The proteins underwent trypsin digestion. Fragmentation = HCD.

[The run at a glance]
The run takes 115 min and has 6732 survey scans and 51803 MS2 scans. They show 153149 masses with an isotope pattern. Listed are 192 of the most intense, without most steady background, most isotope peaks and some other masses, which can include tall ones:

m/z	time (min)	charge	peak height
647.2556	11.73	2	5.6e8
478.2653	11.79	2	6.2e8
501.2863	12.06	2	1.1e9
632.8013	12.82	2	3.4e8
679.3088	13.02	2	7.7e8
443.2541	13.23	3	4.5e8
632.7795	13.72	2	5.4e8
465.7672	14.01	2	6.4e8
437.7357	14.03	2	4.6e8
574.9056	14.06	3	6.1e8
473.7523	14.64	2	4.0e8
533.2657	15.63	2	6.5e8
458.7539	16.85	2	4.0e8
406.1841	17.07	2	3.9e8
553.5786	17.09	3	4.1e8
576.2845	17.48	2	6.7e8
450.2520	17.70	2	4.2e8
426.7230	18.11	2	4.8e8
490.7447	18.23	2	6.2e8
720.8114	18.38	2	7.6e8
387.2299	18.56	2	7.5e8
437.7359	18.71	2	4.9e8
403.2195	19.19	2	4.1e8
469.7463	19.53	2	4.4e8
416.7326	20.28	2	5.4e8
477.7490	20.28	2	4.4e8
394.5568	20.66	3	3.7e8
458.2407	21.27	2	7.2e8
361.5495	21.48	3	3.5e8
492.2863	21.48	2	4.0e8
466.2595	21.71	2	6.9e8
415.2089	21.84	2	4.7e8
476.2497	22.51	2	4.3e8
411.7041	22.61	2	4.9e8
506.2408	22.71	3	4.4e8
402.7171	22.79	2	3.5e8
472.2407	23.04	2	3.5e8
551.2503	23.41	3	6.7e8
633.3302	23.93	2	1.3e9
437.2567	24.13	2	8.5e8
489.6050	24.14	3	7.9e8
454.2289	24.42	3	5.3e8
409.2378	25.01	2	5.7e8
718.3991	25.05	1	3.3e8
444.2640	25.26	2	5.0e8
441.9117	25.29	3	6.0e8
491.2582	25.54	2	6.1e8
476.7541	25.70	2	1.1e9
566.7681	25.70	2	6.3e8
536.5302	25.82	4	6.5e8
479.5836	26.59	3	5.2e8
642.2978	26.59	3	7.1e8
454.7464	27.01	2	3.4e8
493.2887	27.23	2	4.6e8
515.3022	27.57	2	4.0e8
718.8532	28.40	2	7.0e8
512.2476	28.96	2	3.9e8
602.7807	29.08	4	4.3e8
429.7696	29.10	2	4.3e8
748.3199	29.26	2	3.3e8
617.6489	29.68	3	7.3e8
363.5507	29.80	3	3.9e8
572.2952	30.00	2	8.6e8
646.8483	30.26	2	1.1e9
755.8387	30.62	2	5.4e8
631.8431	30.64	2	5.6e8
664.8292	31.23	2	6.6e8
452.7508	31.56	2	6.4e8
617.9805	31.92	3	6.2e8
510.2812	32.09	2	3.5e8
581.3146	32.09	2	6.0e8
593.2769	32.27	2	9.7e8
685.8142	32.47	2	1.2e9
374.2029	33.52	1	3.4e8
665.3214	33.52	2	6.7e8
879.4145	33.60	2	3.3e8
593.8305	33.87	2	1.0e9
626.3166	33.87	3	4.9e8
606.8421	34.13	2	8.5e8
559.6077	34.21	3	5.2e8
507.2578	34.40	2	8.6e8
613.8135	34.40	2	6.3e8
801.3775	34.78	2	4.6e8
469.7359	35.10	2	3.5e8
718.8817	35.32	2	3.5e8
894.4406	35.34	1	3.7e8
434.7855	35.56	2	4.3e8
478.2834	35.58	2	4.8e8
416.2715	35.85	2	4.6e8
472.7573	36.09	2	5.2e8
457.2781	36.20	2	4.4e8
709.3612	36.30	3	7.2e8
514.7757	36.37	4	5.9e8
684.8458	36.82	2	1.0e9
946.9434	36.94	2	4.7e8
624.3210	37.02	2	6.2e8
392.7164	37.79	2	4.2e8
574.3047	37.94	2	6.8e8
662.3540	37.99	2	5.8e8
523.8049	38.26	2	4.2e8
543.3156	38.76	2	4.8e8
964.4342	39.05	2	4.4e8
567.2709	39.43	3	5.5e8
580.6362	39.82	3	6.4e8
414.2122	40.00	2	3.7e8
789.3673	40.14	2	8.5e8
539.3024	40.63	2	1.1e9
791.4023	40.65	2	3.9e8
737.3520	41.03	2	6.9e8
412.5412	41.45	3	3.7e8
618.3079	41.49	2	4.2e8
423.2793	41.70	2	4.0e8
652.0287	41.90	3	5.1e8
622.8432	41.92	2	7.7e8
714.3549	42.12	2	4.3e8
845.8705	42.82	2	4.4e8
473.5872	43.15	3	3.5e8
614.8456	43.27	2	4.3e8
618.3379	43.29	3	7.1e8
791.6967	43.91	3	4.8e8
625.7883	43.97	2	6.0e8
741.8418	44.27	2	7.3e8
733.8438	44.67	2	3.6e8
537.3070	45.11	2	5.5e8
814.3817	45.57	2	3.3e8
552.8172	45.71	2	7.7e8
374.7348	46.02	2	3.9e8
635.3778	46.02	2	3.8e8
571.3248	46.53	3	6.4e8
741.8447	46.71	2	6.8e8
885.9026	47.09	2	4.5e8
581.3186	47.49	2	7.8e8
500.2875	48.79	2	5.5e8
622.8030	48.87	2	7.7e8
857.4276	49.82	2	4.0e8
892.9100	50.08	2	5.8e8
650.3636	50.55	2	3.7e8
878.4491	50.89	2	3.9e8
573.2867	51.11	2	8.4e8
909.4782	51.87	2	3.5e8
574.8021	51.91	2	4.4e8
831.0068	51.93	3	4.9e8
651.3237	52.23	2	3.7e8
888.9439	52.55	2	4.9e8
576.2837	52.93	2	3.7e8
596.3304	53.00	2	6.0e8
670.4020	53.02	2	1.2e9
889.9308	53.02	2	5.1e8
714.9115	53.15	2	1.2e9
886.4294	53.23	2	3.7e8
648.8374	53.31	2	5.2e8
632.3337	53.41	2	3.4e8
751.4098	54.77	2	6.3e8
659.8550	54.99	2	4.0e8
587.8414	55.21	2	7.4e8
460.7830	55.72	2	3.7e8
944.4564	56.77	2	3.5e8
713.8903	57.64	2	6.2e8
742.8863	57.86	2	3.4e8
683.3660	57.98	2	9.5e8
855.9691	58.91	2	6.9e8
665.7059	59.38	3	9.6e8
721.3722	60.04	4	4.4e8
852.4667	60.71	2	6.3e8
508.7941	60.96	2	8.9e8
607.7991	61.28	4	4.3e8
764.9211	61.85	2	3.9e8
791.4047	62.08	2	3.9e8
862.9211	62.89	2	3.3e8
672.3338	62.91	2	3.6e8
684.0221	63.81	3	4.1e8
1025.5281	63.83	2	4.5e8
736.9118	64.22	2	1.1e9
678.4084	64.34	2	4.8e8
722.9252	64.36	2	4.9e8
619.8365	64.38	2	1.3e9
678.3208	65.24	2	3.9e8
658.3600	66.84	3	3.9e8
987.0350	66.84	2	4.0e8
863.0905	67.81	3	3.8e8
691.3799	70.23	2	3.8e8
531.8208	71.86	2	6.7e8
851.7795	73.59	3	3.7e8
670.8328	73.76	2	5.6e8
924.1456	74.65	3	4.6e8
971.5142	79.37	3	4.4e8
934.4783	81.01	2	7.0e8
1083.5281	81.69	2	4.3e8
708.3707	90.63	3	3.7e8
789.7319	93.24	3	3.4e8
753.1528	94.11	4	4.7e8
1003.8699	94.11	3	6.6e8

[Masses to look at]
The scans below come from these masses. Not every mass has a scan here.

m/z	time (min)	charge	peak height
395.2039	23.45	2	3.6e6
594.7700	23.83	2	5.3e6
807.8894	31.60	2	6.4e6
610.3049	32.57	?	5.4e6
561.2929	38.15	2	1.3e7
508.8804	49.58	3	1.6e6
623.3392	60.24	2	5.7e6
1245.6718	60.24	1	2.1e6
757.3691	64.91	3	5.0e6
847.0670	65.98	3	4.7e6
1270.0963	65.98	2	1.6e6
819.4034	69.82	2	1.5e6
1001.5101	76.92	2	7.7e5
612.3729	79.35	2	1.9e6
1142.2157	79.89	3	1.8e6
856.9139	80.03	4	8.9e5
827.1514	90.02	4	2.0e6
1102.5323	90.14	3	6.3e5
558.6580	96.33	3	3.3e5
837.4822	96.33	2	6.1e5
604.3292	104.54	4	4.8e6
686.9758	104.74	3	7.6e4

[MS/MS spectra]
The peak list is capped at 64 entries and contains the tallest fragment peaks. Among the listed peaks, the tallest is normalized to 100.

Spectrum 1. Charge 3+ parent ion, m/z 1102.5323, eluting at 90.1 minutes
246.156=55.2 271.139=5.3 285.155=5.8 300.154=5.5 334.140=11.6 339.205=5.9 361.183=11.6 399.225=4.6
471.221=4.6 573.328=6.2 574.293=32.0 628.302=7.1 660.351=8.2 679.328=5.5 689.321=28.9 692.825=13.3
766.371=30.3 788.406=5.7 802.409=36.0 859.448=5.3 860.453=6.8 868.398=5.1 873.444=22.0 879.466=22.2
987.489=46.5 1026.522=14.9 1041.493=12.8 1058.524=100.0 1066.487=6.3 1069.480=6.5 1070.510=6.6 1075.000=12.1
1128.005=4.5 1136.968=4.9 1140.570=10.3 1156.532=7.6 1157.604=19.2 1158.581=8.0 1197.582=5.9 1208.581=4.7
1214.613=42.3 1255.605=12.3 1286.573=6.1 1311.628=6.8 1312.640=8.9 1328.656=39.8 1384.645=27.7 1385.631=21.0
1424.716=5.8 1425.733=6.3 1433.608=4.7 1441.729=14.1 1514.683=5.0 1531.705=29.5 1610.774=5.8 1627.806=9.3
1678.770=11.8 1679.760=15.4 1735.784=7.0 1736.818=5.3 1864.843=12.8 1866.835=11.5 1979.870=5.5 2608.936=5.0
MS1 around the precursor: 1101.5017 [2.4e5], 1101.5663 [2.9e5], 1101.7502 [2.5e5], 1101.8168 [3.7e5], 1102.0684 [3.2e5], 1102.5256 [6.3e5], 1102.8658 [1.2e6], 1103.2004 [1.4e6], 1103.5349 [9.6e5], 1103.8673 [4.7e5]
Candidates:
- VGLETEHIFNDEFFGELNGVANALDNVDAR: 0.99
Fragment matches: 246.156 y2 | 271.139 internal-NGV | 285.155 internal-LNG | 300.154 internal-GLE | 334.140 internal-FGE | 361.183 y3 | 399.225 b4 | 574.293 y5 | 628.302 b11++ | 689.321 y6 | 692.825 b12++ | 766.371 b7 | 802.409 y7 | 868.398 b15++ | 873.444 y8 | 879.466 b8 | 987.489 y9 | 1026.522 b9 | 1041.493 y10-NH3 | 1058.524 y10 | 1066.487 b19-NH3++ | 1075.000 b19++ | 1140.570 b10 | 1157.604 y11 | 1197.582 y12-NH3 | 1214.613 y12 | 1255.605 b11 | 1311.628 y13-NH3 | 1312.640 y13-NH3 13C | 1328.656 y13 | 1384.645 b12 | 1424.716 y14-NH3 | 1441.729 y14 | 1514.683 b13-NH3 | 1531.705 b13 | 1610.774 y16-NH3 | 1627.806 y16 | 1678.770 b14 | 1679.760 b14 13C | 1735.784 b15 | 1864.843 b16

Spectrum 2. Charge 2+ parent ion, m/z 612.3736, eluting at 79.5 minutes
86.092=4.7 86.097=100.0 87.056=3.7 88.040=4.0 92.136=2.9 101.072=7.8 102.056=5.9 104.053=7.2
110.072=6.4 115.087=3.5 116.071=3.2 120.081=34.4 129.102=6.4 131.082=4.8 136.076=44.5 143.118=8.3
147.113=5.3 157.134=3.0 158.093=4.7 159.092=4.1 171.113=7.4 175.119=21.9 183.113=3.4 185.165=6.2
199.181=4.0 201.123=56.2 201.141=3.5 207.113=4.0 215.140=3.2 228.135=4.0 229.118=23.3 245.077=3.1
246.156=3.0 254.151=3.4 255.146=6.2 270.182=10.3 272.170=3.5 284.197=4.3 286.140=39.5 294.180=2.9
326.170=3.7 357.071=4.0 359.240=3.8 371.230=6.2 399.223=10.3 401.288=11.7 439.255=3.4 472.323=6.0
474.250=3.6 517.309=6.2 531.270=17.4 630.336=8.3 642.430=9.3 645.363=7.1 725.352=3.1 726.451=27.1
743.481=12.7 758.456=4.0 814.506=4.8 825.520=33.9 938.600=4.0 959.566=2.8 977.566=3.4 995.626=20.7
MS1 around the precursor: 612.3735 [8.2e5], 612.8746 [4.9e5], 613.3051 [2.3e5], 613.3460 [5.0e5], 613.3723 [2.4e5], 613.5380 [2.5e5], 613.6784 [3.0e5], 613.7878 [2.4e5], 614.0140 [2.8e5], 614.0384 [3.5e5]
Candidates:
- DIGLVLPDLLR: 0.99
Fragment matches: 86.097 imm(L/I) | 88.040 a1 | 143.118 internal-IG-CO | 158.093 y1-NH3 | 171.113 internal-IG | 175.119 y1 | 201.123 a2 | 229.118 b2 | 284.197 internal-IGL | 286.140 b3 | 326.170 internal-LPD | 399.223 b4 | 401.288 y3 | 439.255 internal-LPDL | 726.451 y6 | 825.520 y7 | 938.600 y8 | 995.626 y9
Likely interfering peptide: VGLTNYAAAYATGLLLAR, 3+, precursor 613.35. Ions: 246.156 y2 | 270.182 b3 | 359.240 y3 | 371.230 b4 | 472.323 y4 | 642.430 y6 | 743.481 y7

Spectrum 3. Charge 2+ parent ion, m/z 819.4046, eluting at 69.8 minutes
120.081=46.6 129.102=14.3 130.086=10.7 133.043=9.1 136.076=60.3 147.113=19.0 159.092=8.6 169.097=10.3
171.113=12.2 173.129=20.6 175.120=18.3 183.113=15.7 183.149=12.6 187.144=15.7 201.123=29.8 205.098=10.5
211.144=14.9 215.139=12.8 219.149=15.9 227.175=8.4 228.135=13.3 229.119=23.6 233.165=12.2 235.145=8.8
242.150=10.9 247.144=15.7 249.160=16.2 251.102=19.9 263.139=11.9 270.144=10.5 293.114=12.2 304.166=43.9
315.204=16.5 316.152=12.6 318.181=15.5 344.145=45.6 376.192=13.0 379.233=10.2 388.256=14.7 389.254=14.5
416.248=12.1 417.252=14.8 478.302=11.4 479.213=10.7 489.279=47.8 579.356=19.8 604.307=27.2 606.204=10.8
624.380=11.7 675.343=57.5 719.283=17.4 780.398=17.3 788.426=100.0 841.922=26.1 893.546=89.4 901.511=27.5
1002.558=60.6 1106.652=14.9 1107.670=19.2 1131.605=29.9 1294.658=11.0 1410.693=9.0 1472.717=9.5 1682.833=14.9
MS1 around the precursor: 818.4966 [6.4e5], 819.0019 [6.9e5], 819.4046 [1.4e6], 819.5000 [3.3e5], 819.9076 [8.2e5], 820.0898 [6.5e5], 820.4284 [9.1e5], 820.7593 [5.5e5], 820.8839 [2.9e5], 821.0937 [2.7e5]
Candidates:
- LDDYETILADLNSR: 0.99
Fragment matches: 136.076 imm(Y) | 175.120 y1 | 187.144 internal-TI-CO | 201.123 a2 | 215.139 internal-TI | 227.175 internal-IL | 228.135 internal-LN | 229.119 b2 | 293.114 internal-YE | 316.152 a3 | 344.145 b3 | 376.192 y3 | 489.279 y4 | 604.307 y5 | 675.343 y6 | 719.283 b6-H2O | 788.426 y7 | 901.511 y8 | 1002.558 y9 | 1131.605 y10 | 1294.658 y11
Likely interfering peptide: VFGLLNVPPALVTPAK, 2+, precursor 818.50. Ions: 147.113 y1 | 247.144 b2 | 304.166 b3 | 315.204 y3 | 416.248 y4 | 417.252 b4 | 893.546 y9 | 1106.652 y11

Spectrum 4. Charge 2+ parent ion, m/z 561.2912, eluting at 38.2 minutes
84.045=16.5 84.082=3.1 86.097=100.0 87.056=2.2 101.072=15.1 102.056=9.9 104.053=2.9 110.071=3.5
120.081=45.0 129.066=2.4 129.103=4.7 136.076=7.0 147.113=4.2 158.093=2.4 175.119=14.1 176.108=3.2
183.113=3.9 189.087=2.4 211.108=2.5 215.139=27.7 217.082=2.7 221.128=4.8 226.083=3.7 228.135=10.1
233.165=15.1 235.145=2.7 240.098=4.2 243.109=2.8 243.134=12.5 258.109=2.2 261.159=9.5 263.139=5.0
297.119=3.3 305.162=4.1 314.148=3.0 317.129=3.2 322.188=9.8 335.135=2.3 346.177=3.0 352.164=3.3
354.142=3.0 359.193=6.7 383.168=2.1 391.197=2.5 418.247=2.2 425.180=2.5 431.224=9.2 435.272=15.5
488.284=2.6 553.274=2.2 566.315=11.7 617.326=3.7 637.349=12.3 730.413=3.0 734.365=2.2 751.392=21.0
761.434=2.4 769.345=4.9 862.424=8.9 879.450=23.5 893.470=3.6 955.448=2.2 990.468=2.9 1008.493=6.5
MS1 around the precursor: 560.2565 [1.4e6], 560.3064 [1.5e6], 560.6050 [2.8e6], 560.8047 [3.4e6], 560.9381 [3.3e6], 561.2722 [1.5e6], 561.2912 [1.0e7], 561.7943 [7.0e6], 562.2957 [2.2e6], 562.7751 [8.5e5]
Candidates:
- LEQNAMLFR: 0.99
Fragment matches: 84.045 imm(E-H2O) | 86.097 imm(L/I) | 87.056 imm(N) | 101.072 imm(Q) | 102.056 imm(E) | 104.053 imm(M) | 120.081 imm(F) | 158.093 y1-NH3 | 175.119 y1 | 215.139 a2 | 233.165 internal-LF-CO | 240.098 internal-EQ-H2O | 243.109 internal-QN | 243.134 b2 | 258.109 internal-EQ | 261.159 internal-LF | 305.162 y2-NH3 | 314.148 internal-QNA | 317.129 internal-NAM | 322.188 y2 | 418.247 y3-NH3 | 435.272 y3 | 566.315 y4 | 637.349 y5 | 734.365 y6-NH3 | 751.392 y6 | 862.424 y7-NH3 | 879.450 y7 | 1008.493 y8

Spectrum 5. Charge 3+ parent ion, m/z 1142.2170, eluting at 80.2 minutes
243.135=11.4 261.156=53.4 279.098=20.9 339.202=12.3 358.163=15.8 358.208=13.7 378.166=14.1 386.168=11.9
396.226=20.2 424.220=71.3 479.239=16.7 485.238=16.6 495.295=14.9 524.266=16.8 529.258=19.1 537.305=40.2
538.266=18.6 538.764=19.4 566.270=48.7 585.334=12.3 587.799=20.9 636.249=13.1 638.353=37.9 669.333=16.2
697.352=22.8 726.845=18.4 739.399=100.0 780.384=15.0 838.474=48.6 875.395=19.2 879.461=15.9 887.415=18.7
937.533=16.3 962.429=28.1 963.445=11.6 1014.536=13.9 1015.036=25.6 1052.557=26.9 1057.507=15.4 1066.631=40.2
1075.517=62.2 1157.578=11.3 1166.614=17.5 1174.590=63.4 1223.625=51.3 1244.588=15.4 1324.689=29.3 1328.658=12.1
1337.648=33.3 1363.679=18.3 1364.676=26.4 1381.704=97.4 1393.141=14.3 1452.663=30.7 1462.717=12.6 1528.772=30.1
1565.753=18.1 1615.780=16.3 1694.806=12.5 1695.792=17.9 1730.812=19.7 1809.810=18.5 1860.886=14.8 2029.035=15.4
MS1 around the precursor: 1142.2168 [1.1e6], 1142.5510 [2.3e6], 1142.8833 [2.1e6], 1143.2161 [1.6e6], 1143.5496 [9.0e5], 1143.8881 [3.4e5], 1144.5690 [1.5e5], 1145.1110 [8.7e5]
Candidates:
- GQGVHSPPDSLVYDLEDSFGTGNDVVTTLYNK: 0.99
Fragment matches: 243.135 internal-LE | 261.156 y2 | 279.098 internal-YD | 358.163 internal-DLE | 378.166 internal-VYD | 386.168 internal-GNDV | 424.220 y3 | 479.239 b5 | 529.258 b11-H2O++ | 537.305 y4 | 538.266 b11++ | 538.764 b11++ 13C | 566.270 b6 | 587.799 b12++ | 638.353 y5 | 669.333 b13++ | 726.845 b14++ | 739.399 y6 | 838.474 y7 | 875.395 b9 | 937.533 y8 | 962.429 b10 | 1052.557 y9 | 1057.507 b11-H2O | 1075.517 b11 | 1157.578 b12-NH3 | 1166.614 y10 | 1174.590 b12 | 1223.625 y11 | 1324.689 y12 | 1337.648 b13 | 1363.679 y13-H2O | 1364.676 y13-NH3 | 1381.704 y13 | 1452.663 b14 | 1528.772 y14 | 1565.753 b15 | 1615.780 y15 | 1694.806 b16 | 1730.812 y16 | 1809.810 b17

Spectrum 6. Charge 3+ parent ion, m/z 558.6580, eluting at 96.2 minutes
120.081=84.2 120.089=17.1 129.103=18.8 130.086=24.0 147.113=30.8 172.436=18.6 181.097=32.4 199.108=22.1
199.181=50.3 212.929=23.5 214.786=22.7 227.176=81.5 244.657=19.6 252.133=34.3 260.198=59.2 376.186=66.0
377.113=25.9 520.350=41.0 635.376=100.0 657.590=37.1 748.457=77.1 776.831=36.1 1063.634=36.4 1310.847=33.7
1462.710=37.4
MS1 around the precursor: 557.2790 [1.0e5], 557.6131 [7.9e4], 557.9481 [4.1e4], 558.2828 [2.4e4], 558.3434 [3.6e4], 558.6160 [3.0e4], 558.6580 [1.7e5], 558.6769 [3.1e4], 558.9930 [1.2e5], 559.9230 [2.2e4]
Candidates:
- LLLPTAEGMIDFILK: 0.90
Fragment matches: 120.081 imm(F) | 129.103 y1-H2O | 130.086 y1-NH3 | 147.113 y1 | 181.097 internal-PT-H2O | 199.108 internal-PT | 199.181 a2 | 227.176 b2 | 260.198 y2 | 376.186 internal-IDF | 520.350 y4 | 635.376 y5 | 748.457 y6

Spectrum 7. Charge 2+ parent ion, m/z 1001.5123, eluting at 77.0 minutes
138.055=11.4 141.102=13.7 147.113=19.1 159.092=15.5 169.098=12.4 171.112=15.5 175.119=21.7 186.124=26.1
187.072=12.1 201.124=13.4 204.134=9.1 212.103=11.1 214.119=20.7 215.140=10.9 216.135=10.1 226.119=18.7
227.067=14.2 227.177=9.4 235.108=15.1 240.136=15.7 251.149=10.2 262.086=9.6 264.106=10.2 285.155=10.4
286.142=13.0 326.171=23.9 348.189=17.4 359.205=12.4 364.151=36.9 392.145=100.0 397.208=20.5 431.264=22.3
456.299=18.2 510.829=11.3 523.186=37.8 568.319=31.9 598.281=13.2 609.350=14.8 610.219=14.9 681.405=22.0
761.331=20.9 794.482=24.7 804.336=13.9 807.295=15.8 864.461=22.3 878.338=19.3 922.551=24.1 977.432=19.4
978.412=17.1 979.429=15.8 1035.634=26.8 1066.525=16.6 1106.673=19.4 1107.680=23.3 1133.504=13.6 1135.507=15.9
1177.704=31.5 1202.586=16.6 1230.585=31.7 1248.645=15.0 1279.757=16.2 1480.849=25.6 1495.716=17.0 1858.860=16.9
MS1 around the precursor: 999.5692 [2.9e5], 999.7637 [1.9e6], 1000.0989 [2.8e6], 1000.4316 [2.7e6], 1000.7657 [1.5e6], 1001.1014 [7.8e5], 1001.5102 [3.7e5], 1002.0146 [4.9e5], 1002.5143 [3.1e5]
Candidates:
- [Acetyl]-SDFMSNTAALQLLHNAVK: 0.99
Fragment matches: 147.113 y1 | 227.067 b2-H2O | 285.155 internal-NAV | 364.151 a3 | 392.145 b3 | 431.264 y4 | 523.186 b4 | 568.319 y5 | 610.219 b5 | 681.405 y6 | 794.482 y7 | 807.295 b7-H2O | 878.338 b8-H2O | 922.551 y8 | 1035.634 y9 | 1106.673 y10 | 1107.680 y10 13C | 1177.704 y11

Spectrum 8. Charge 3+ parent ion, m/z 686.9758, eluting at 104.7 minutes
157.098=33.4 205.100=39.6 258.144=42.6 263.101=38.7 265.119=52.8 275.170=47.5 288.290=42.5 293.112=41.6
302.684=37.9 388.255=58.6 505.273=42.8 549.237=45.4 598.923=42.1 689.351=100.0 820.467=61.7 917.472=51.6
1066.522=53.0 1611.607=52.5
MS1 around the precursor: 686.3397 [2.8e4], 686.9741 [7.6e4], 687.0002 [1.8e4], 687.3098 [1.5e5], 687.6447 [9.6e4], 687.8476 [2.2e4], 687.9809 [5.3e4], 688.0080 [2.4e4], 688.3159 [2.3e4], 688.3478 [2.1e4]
Candidates:
- EDSNSTESKSSSEEDGQLK at M+2: 0.20
- ESEDM[Oxidation]DC[Carbamidomethyl]TQETKKALQK at M+2: 0.10
- something unlisted: 0.70
Fragment matches (first sequence): 388.255 y3 | 689.351 y6

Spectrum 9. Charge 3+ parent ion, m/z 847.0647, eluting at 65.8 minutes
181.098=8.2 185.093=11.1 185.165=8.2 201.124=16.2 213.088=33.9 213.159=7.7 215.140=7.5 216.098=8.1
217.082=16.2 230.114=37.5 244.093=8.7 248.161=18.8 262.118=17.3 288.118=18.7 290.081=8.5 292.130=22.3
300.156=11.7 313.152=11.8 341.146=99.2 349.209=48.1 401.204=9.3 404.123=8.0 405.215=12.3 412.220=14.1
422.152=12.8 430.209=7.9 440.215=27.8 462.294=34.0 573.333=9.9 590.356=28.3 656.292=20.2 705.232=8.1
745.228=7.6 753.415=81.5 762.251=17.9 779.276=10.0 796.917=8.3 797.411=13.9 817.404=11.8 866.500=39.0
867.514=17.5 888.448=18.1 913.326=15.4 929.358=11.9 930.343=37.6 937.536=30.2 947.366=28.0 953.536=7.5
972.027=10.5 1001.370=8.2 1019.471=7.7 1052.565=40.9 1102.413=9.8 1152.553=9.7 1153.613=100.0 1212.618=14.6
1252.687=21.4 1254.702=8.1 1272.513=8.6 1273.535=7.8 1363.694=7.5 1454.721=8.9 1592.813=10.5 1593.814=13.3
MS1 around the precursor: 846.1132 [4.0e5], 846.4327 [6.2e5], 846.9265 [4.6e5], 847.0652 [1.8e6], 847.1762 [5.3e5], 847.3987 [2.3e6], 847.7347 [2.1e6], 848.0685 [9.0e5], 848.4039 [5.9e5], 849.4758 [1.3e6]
Candidates:
- FNC[Carbamidomethyl]ENGGPAPDQVTDAIYQITTK: 0.99
Fragment matches: 185.093 internal-PD-CO | 201.124 internal-VT | 213.088 internal-PD | 215.140 internal-IT | 216.098 internal-EN-CO | 217.082 internal-TD | 244.093 internal-EN | 248.161 y2 | 262.118 b2 | 288.118 internal-TDA | 290.081 internal-C[Carbamidomethyl]E | 292.130 internal-YQ | 300.156 internal-DAI | 341.146 internal-PDQ | 349.209 y3 | 401.204 internal-TDAI | 404.123 internal-NC[Carbamidomethyl]E | 405.215 internal-IYQ | 422.152 b3 | 440.215 internal-PDQV | 462.294 y4 | 573.333 y5-NH3 | 590.356 y5 | 656.292 internal-PDQVTD | 705.232 b6-NH3 | 753.415 y6 | 762.251 b7-NH3 | 779.276 b7 | 796.917 y14++ | 866.500 y7 | 929.358 b9-H2O | 930.343 b9-NH3 | 937.536 y8 | 947.366 b9 | 1052.565 y9 | 1153.613 y10 | 1252.687 y11 | 1363.694 y12-NH3 | 1592.813 y14 | 1593.814 y14 13C

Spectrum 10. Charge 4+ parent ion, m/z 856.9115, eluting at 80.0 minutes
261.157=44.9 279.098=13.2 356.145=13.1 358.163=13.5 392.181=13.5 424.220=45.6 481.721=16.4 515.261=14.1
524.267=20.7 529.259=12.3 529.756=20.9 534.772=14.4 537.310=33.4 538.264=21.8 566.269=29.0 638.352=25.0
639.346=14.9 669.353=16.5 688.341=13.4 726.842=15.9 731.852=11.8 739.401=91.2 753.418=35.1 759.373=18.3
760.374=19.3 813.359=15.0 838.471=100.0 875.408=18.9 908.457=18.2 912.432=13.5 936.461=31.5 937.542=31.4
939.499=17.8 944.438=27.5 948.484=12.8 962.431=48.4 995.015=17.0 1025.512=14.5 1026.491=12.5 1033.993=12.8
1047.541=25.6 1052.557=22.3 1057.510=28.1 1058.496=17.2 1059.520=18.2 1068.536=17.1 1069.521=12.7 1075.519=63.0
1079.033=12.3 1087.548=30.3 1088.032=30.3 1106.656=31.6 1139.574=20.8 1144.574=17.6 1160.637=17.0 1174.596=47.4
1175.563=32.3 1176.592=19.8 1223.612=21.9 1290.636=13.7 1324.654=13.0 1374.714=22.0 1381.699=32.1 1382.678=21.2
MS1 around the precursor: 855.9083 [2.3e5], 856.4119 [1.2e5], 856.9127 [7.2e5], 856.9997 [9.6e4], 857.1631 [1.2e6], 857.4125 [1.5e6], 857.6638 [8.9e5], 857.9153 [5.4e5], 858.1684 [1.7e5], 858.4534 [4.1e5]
Same neutral mass as scan 5, in a different charge state and at about the same time. Recurring here: that scan's y3, y4, y5, y6, y7, y8, y9 and y13.
Candidates:
- GQGVHSPPDSLVYDLEDSFGTGNDVVTTLYNK: 0.99
Fragment matches: 261.157 y2 | 279.098 internal-YD | 358.163 internal-DLE | 392.181 internal-YDL | 424.220 y3 | 481.721 b10++ | 529.259 b11-H2O++ | 529.756 b11-NH3++ | 537.310 y4 | 538.264 b11++ | 566.269 b6 | 638.352 y5 | 726.842 b14++ | 739.401 y6 | 760.374 b8 | 838.471 y7 | 875.408 b9 | 937.542 y8 | 962.431 b10 | 1052.557 y9 | 1057.510 b11-H2O | 1058.496 b11-NH3 | 1075.519 b11 | 1174.596 b12 | 1175.563 y21++ | 1381.699 y13

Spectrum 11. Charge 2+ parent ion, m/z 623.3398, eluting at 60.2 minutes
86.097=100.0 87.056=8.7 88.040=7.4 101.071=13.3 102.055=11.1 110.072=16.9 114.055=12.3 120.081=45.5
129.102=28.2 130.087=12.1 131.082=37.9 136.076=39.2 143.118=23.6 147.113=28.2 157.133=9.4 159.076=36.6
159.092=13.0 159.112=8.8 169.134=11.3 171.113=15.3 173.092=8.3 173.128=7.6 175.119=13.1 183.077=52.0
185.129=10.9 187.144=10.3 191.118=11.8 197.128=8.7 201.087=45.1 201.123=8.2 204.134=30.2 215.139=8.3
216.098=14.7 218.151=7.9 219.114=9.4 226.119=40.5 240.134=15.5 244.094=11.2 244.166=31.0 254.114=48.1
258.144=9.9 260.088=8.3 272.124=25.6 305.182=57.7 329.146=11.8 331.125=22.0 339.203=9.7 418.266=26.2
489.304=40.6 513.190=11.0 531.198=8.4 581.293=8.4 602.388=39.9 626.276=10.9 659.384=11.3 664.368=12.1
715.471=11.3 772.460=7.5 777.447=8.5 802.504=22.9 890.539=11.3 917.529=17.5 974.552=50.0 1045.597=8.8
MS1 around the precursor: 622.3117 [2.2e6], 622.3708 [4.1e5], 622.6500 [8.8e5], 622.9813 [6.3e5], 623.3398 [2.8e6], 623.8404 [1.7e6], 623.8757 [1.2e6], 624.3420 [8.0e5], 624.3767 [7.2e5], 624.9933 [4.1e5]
Candidates:
- [Acetyl]-ASAGDSILALTGK: 0.99
Fragment matches: 86.097 imm(L/I) | 88.040 imm(D) | 114.055 b1 | 129.102 y1-H2O | 130.087 y1-NH3 | 131.082 internal-SA-CO | 147.113 y1 | 157.133 internal-LA-CO | 159.076 internal-SA | 173.092 a2 | 173.128 internal-SI-CO | 183.077 b2-H2O | 185.129 internal-LA | 187.144 internal-LT-CO | 197.128 internal-LT-H2O | 201.087 b2 | 201.123 internal-SI | 204.134 y2 | 215.139 internal-LT | 216.098 internal-SAG | 244.094 internal-AGD | 254.114 b3-H2O | 260.088 internal-GDS | 272.124 b3 | 305.182 y3 | 329.146 b4 | 331.125 internal-SAGD | 418.266 y4 | 489.304 y5 | 513.190 b6-H2O | 602.388 y6 | 626.276 b7-H2O | 715.471 y7 | 802.504 y8 | 917.529 y9 | 974.552 y10 | 1045.597 y11
Likely interfering peptide: GLSVLLYGSIPK, 2+, precursor 623.87. Ions: 171.113 b2 | 244.166 y2 | 258.144 b3 | 664.368 y6 | 777.447 y7 | 890.539 y8

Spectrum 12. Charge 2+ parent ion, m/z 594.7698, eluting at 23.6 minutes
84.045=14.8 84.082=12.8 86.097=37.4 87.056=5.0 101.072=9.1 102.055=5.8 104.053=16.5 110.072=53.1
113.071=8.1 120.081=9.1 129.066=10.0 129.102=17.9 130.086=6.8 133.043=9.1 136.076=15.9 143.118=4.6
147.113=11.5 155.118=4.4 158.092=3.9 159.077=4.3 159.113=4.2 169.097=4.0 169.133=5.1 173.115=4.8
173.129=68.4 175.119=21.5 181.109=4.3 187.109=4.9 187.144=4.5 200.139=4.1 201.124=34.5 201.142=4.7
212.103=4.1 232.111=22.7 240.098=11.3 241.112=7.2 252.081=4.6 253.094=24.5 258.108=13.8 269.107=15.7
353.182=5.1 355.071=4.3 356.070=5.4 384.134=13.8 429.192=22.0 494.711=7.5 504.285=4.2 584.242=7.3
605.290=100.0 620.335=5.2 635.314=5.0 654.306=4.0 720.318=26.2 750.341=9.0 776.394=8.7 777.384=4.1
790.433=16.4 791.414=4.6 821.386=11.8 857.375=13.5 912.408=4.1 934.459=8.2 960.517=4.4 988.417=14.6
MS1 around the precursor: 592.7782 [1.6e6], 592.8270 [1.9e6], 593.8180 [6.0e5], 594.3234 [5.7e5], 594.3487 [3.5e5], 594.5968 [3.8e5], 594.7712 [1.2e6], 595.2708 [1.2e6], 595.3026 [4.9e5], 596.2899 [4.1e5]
Candidates: no reliable match

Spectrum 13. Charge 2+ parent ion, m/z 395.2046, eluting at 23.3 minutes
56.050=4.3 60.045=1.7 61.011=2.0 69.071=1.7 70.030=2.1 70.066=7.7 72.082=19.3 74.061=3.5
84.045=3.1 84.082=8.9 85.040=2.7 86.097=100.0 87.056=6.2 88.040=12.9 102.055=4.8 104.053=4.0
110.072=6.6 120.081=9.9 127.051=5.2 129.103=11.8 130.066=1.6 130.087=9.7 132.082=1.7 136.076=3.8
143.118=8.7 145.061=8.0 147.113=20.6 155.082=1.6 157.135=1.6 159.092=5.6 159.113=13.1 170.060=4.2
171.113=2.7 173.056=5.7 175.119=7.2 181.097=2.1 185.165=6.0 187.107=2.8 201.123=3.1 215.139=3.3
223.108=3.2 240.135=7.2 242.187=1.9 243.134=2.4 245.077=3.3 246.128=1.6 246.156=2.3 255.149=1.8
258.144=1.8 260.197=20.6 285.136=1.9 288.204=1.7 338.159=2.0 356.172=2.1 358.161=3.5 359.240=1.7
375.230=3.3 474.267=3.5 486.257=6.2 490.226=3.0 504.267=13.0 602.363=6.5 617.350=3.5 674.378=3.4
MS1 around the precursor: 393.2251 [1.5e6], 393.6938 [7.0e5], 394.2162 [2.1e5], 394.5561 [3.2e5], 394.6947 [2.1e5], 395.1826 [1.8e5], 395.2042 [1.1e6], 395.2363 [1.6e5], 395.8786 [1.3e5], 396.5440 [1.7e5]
Candidates:
- DGLEDIK: 0.99
Fragment matches: 84.045 imm(E-H2O) | 84.082 imm(K-NH3) | 86.097 imm(L/I) | 88.040 a1 | 102.055 imm(E) | 129.103 y1-H2O | 130.087 y1-NH3 | 143.118 internal-GL-CO | 145.061 a2 | 147.113 y1 | 171.113 internal-GL | 173.056 b2 | 215.139 internal-LE-CO | 242.187 y2-H2O | 243.134 internal-LE | 245.077 internal-ED | 258.144 a3 | 260.197 y2 | 358.161 internal-LED | 486.257 y4-H2O | 504.267 y4 | 617.350 y5 | 674.378 y6

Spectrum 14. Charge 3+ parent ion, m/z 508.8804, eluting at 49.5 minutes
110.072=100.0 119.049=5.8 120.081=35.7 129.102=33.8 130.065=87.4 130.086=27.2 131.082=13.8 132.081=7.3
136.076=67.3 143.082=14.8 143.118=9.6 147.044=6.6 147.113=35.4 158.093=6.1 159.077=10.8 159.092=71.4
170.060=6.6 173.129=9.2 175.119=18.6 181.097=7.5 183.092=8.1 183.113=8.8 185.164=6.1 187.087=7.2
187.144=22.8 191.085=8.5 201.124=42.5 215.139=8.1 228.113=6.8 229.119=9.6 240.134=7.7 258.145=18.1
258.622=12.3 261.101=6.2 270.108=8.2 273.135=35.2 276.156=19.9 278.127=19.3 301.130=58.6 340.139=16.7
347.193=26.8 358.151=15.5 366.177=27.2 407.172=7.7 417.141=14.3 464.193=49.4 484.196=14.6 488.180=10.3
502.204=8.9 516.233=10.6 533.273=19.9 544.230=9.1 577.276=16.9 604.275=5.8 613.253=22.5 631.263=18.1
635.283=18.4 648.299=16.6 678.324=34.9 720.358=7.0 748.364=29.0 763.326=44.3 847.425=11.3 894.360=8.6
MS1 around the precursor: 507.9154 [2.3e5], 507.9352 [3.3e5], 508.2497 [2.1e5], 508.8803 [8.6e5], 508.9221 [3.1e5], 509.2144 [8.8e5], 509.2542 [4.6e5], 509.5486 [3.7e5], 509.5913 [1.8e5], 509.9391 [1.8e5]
Candidates:
- HYGWSMDDWAEK: 0.99
Fragment matches: 110.072 imm(H) | 129.102 y1-H2O | 130.086 y1-NH3 | 136.076 imm(Y) | 147.113 y1 | 159.092 imm(W) | 258.145 y2-H2O | 273.135 a2 | 276.156 y2 | 301.130 b2 | 340.139 b3-H2O | 347.193 y3 | 358.151 b3 | 407.172 internal-YGW | 417.141 internal-DDW | 488.180 internal-DDWA | 516.233 a4 | 533.273 y4 | 544.230 b4 | 613.253 b5-H2O | 631.263 b5 | 648.299 y5 | 763.326 y6 | 894.360 y7

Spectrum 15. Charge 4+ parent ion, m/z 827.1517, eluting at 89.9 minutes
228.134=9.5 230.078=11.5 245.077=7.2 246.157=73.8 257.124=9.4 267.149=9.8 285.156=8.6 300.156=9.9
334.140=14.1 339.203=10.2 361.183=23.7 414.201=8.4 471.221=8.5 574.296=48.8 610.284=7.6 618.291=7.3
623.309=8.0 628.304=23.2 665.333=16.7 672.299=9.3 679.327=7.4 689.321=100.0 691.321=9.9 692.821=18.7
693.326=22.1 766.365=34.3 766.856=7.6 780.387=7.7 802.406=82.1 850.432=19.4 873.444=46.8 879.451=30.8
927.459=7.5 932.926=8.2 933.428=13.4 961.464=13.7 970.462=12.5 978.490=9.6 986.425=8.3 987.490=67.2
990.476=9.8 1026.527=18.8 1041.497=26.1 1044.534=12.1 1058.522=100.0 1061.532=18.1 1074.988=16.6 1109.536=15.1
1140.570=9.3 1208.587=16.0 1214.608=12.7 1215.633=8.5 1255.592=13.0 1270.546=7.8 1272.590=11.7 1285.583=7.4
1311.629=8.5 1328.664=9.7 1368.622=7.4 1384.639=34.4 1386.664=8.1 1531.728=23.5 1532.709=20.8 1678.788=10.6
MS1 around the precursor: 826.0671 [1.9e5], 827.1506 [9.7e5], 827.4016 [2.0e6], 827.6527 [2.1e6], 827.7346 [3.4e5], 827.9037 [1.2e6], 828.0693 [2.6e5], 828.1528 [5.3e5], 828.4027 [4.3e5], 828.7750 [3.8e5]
The same neutral mass as scan 1, at another charge and at about the same time. Recurring here: that scan's y5, y6, y7, y8, y9, y10, y12 and y13.
Candidates:
- VGLETEHIFNDEFFGELNGVANALDNVDAR: 0.99
Fragment matches: 228.134 internal-LN | 230.078 internal-ND | 245.077 internal-DE | 246.157 y2 | 257.124 internal-ANA | 285.156 internal-LNG | 334.140 internal-FGE | 361.183 y3 | 414.201 internal-GELN | 574.296 y5 | 628.304 b11++ | 672.299 y6-NH3 | 689.321 y6 | 692.821 b12++ | 693.326 b12++ 13C | 766.365 b7 | 802.406 y7 | 873.444 y8 | 879.451 b8 | 932.926 b16++ | 933.428 b16++ 13C | 961.464 y18++ | 970.462 y9-NH3 | 987.490 y9 | 1026.527 b9 | 1041.497 y10-NH3 | 1058.522 y10 | 1074.988 b19++ | 1140.570 b10 | 1214.608 y12 | 1255.592 b11 | 1311.629 y13-NH3 | 1328.664 y13 | 1384.639 b12 | 1531.728 b13 | 1678.788 b14
Likely interfering peptide: GELDHLPEVAFYMQGGIDDVFK, 3+, precursor 827.40. Ions: 300.156 b3 | 623.309 y5 | 850.432 y8 | 978.490 y9 | 1061.532 b10 | 1109.536 y10 | 1272.590 y11

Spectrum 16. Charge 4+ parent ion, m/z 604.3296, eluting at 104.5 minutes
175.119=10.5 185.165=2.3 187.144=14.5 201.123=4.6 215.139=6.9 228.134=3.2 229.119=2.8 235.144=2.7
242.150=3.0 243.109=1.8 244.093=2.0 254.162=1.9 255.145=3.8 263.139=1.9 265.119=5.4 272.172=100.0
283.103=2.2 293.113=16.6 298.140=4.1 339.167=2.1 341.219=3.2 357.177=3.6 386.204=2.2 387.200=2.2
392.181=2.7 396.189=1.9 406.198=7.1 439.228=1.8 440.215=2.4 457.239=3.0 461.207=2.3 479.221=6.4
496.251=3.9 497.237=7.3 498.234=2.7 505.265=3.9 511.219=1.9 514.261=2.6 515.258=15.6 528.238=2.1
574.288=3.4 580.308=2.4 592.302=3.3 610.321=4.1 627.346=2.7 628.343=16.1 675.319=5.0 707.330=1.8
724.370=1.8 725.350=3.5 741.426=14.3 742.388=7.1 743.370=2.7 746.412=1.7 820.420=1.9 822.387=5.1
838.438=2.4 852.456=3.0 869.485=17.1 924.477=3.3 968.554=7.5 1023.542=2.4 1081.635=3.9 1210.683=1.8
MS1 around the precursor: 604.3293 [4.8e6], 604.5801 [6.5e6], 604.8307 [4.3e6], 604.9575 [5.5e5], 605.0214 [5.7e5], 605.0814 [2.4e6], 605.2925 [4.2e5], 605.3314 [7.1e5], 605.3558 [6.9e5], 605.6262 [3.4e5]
Candidates:
- TLGNAGIDLSVYELVQLIQDPR: 0.50
- TLGNAGIDLSVYELVQIIQDPR: 0.50
Fragment matches (first sequence): 175.119 y1 | 187.144 a2 | 201.123 internal-LS | 215.139 b2 | 228.134 internal-VQ | 229.119 internal-ID | 235.144 internal-VY-CO | 242.150 internal-QL | 243.109 internal-GNA | 244.093 internal-QD | 254.162 y2-H2O | 255.145 y2-NH3 | 263.139 internal-VY | 265.119 internal-YE-CO | 272.172 y2 | 293.113 internal-YE | 341.219 internal-LVQ | 357.177 internal-IQD | 386.204 b4 | 387.200 y3 | 392.181 internal-VYE | 406.198 internal-YEL | 439.228 b5-H2O | 440.215 b5-NH3 | 457.239 b5 | 496.251 b6-H2O | 497.237 b6-NH3 | 498.234 y4-NH3 | 505.265 internal-VYEL | 514.261 b6 | 515.258 y4 | 610.321 b7-NH3 | 627.346 b7 | 628.343 y5 | 724.370 b8-H2O | 725.350 b8-NH3 | 741.426 y6 | 838.438 b9-NH3 | 852.456 y7-NH3 | 869.485 y7 | 924.477 b10-H2O | 968.554 y8 | 1023.542 b11-H2O | 1081.635 y9 | 1210.683 y10

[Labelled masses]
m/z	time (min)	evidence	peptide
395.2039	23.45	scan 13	DGLEDIK
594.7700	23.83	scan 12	not assigned
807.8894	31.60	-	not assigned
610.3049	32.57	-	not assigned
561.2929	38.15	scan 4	LEQNAMLFR
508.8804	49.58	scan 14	HYGWSMDDWAEK
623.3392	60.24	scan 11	[Acetyl]-ASAGDSILALTGK
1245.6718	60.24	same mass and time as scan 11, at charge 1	[Acetyl]-ASAGDSILALTGK
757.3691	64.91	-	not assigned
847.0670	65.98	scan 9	FNC[Carbamidomethyl]ENGGPAPDQVTDAIYQITTK
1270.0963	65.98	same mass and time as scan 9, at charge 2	FNC[Carbamidomethyl]ENGGPAPDQVTDAIYQITTK
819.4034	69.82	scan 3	LDDYETILADLNSR
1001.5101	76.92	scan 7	[Acetyl]-SDFMSNTAALQLLHNAVK
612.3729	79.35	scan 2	DIGLVLPDLLR
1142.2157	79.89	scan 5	GQGVHSPPDSLVYDLEDSFGTGNDVVTTLYNK
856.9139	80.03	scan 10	GQGVHSPPDSLVYDLEDSFGTGNDVVTTLYNK
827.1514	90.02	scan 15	VGLETEHIFNDEFFGELNGVANALDNVDAR
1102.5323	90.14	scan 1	VGLETEHIFNDEFFGELNGVANALDNVDAR
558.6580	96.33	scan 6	LLLPTAEGMIDFILK
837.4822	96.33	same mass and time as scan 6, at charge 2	LLLPTAEGMIDFILK
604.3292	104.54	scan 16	TLGNAGIDLSVYELVQLIQDPR (I or L uncertain)
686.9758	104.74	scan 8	EDSNSTESKSSSEEDGQLK at M+2 (only a guess)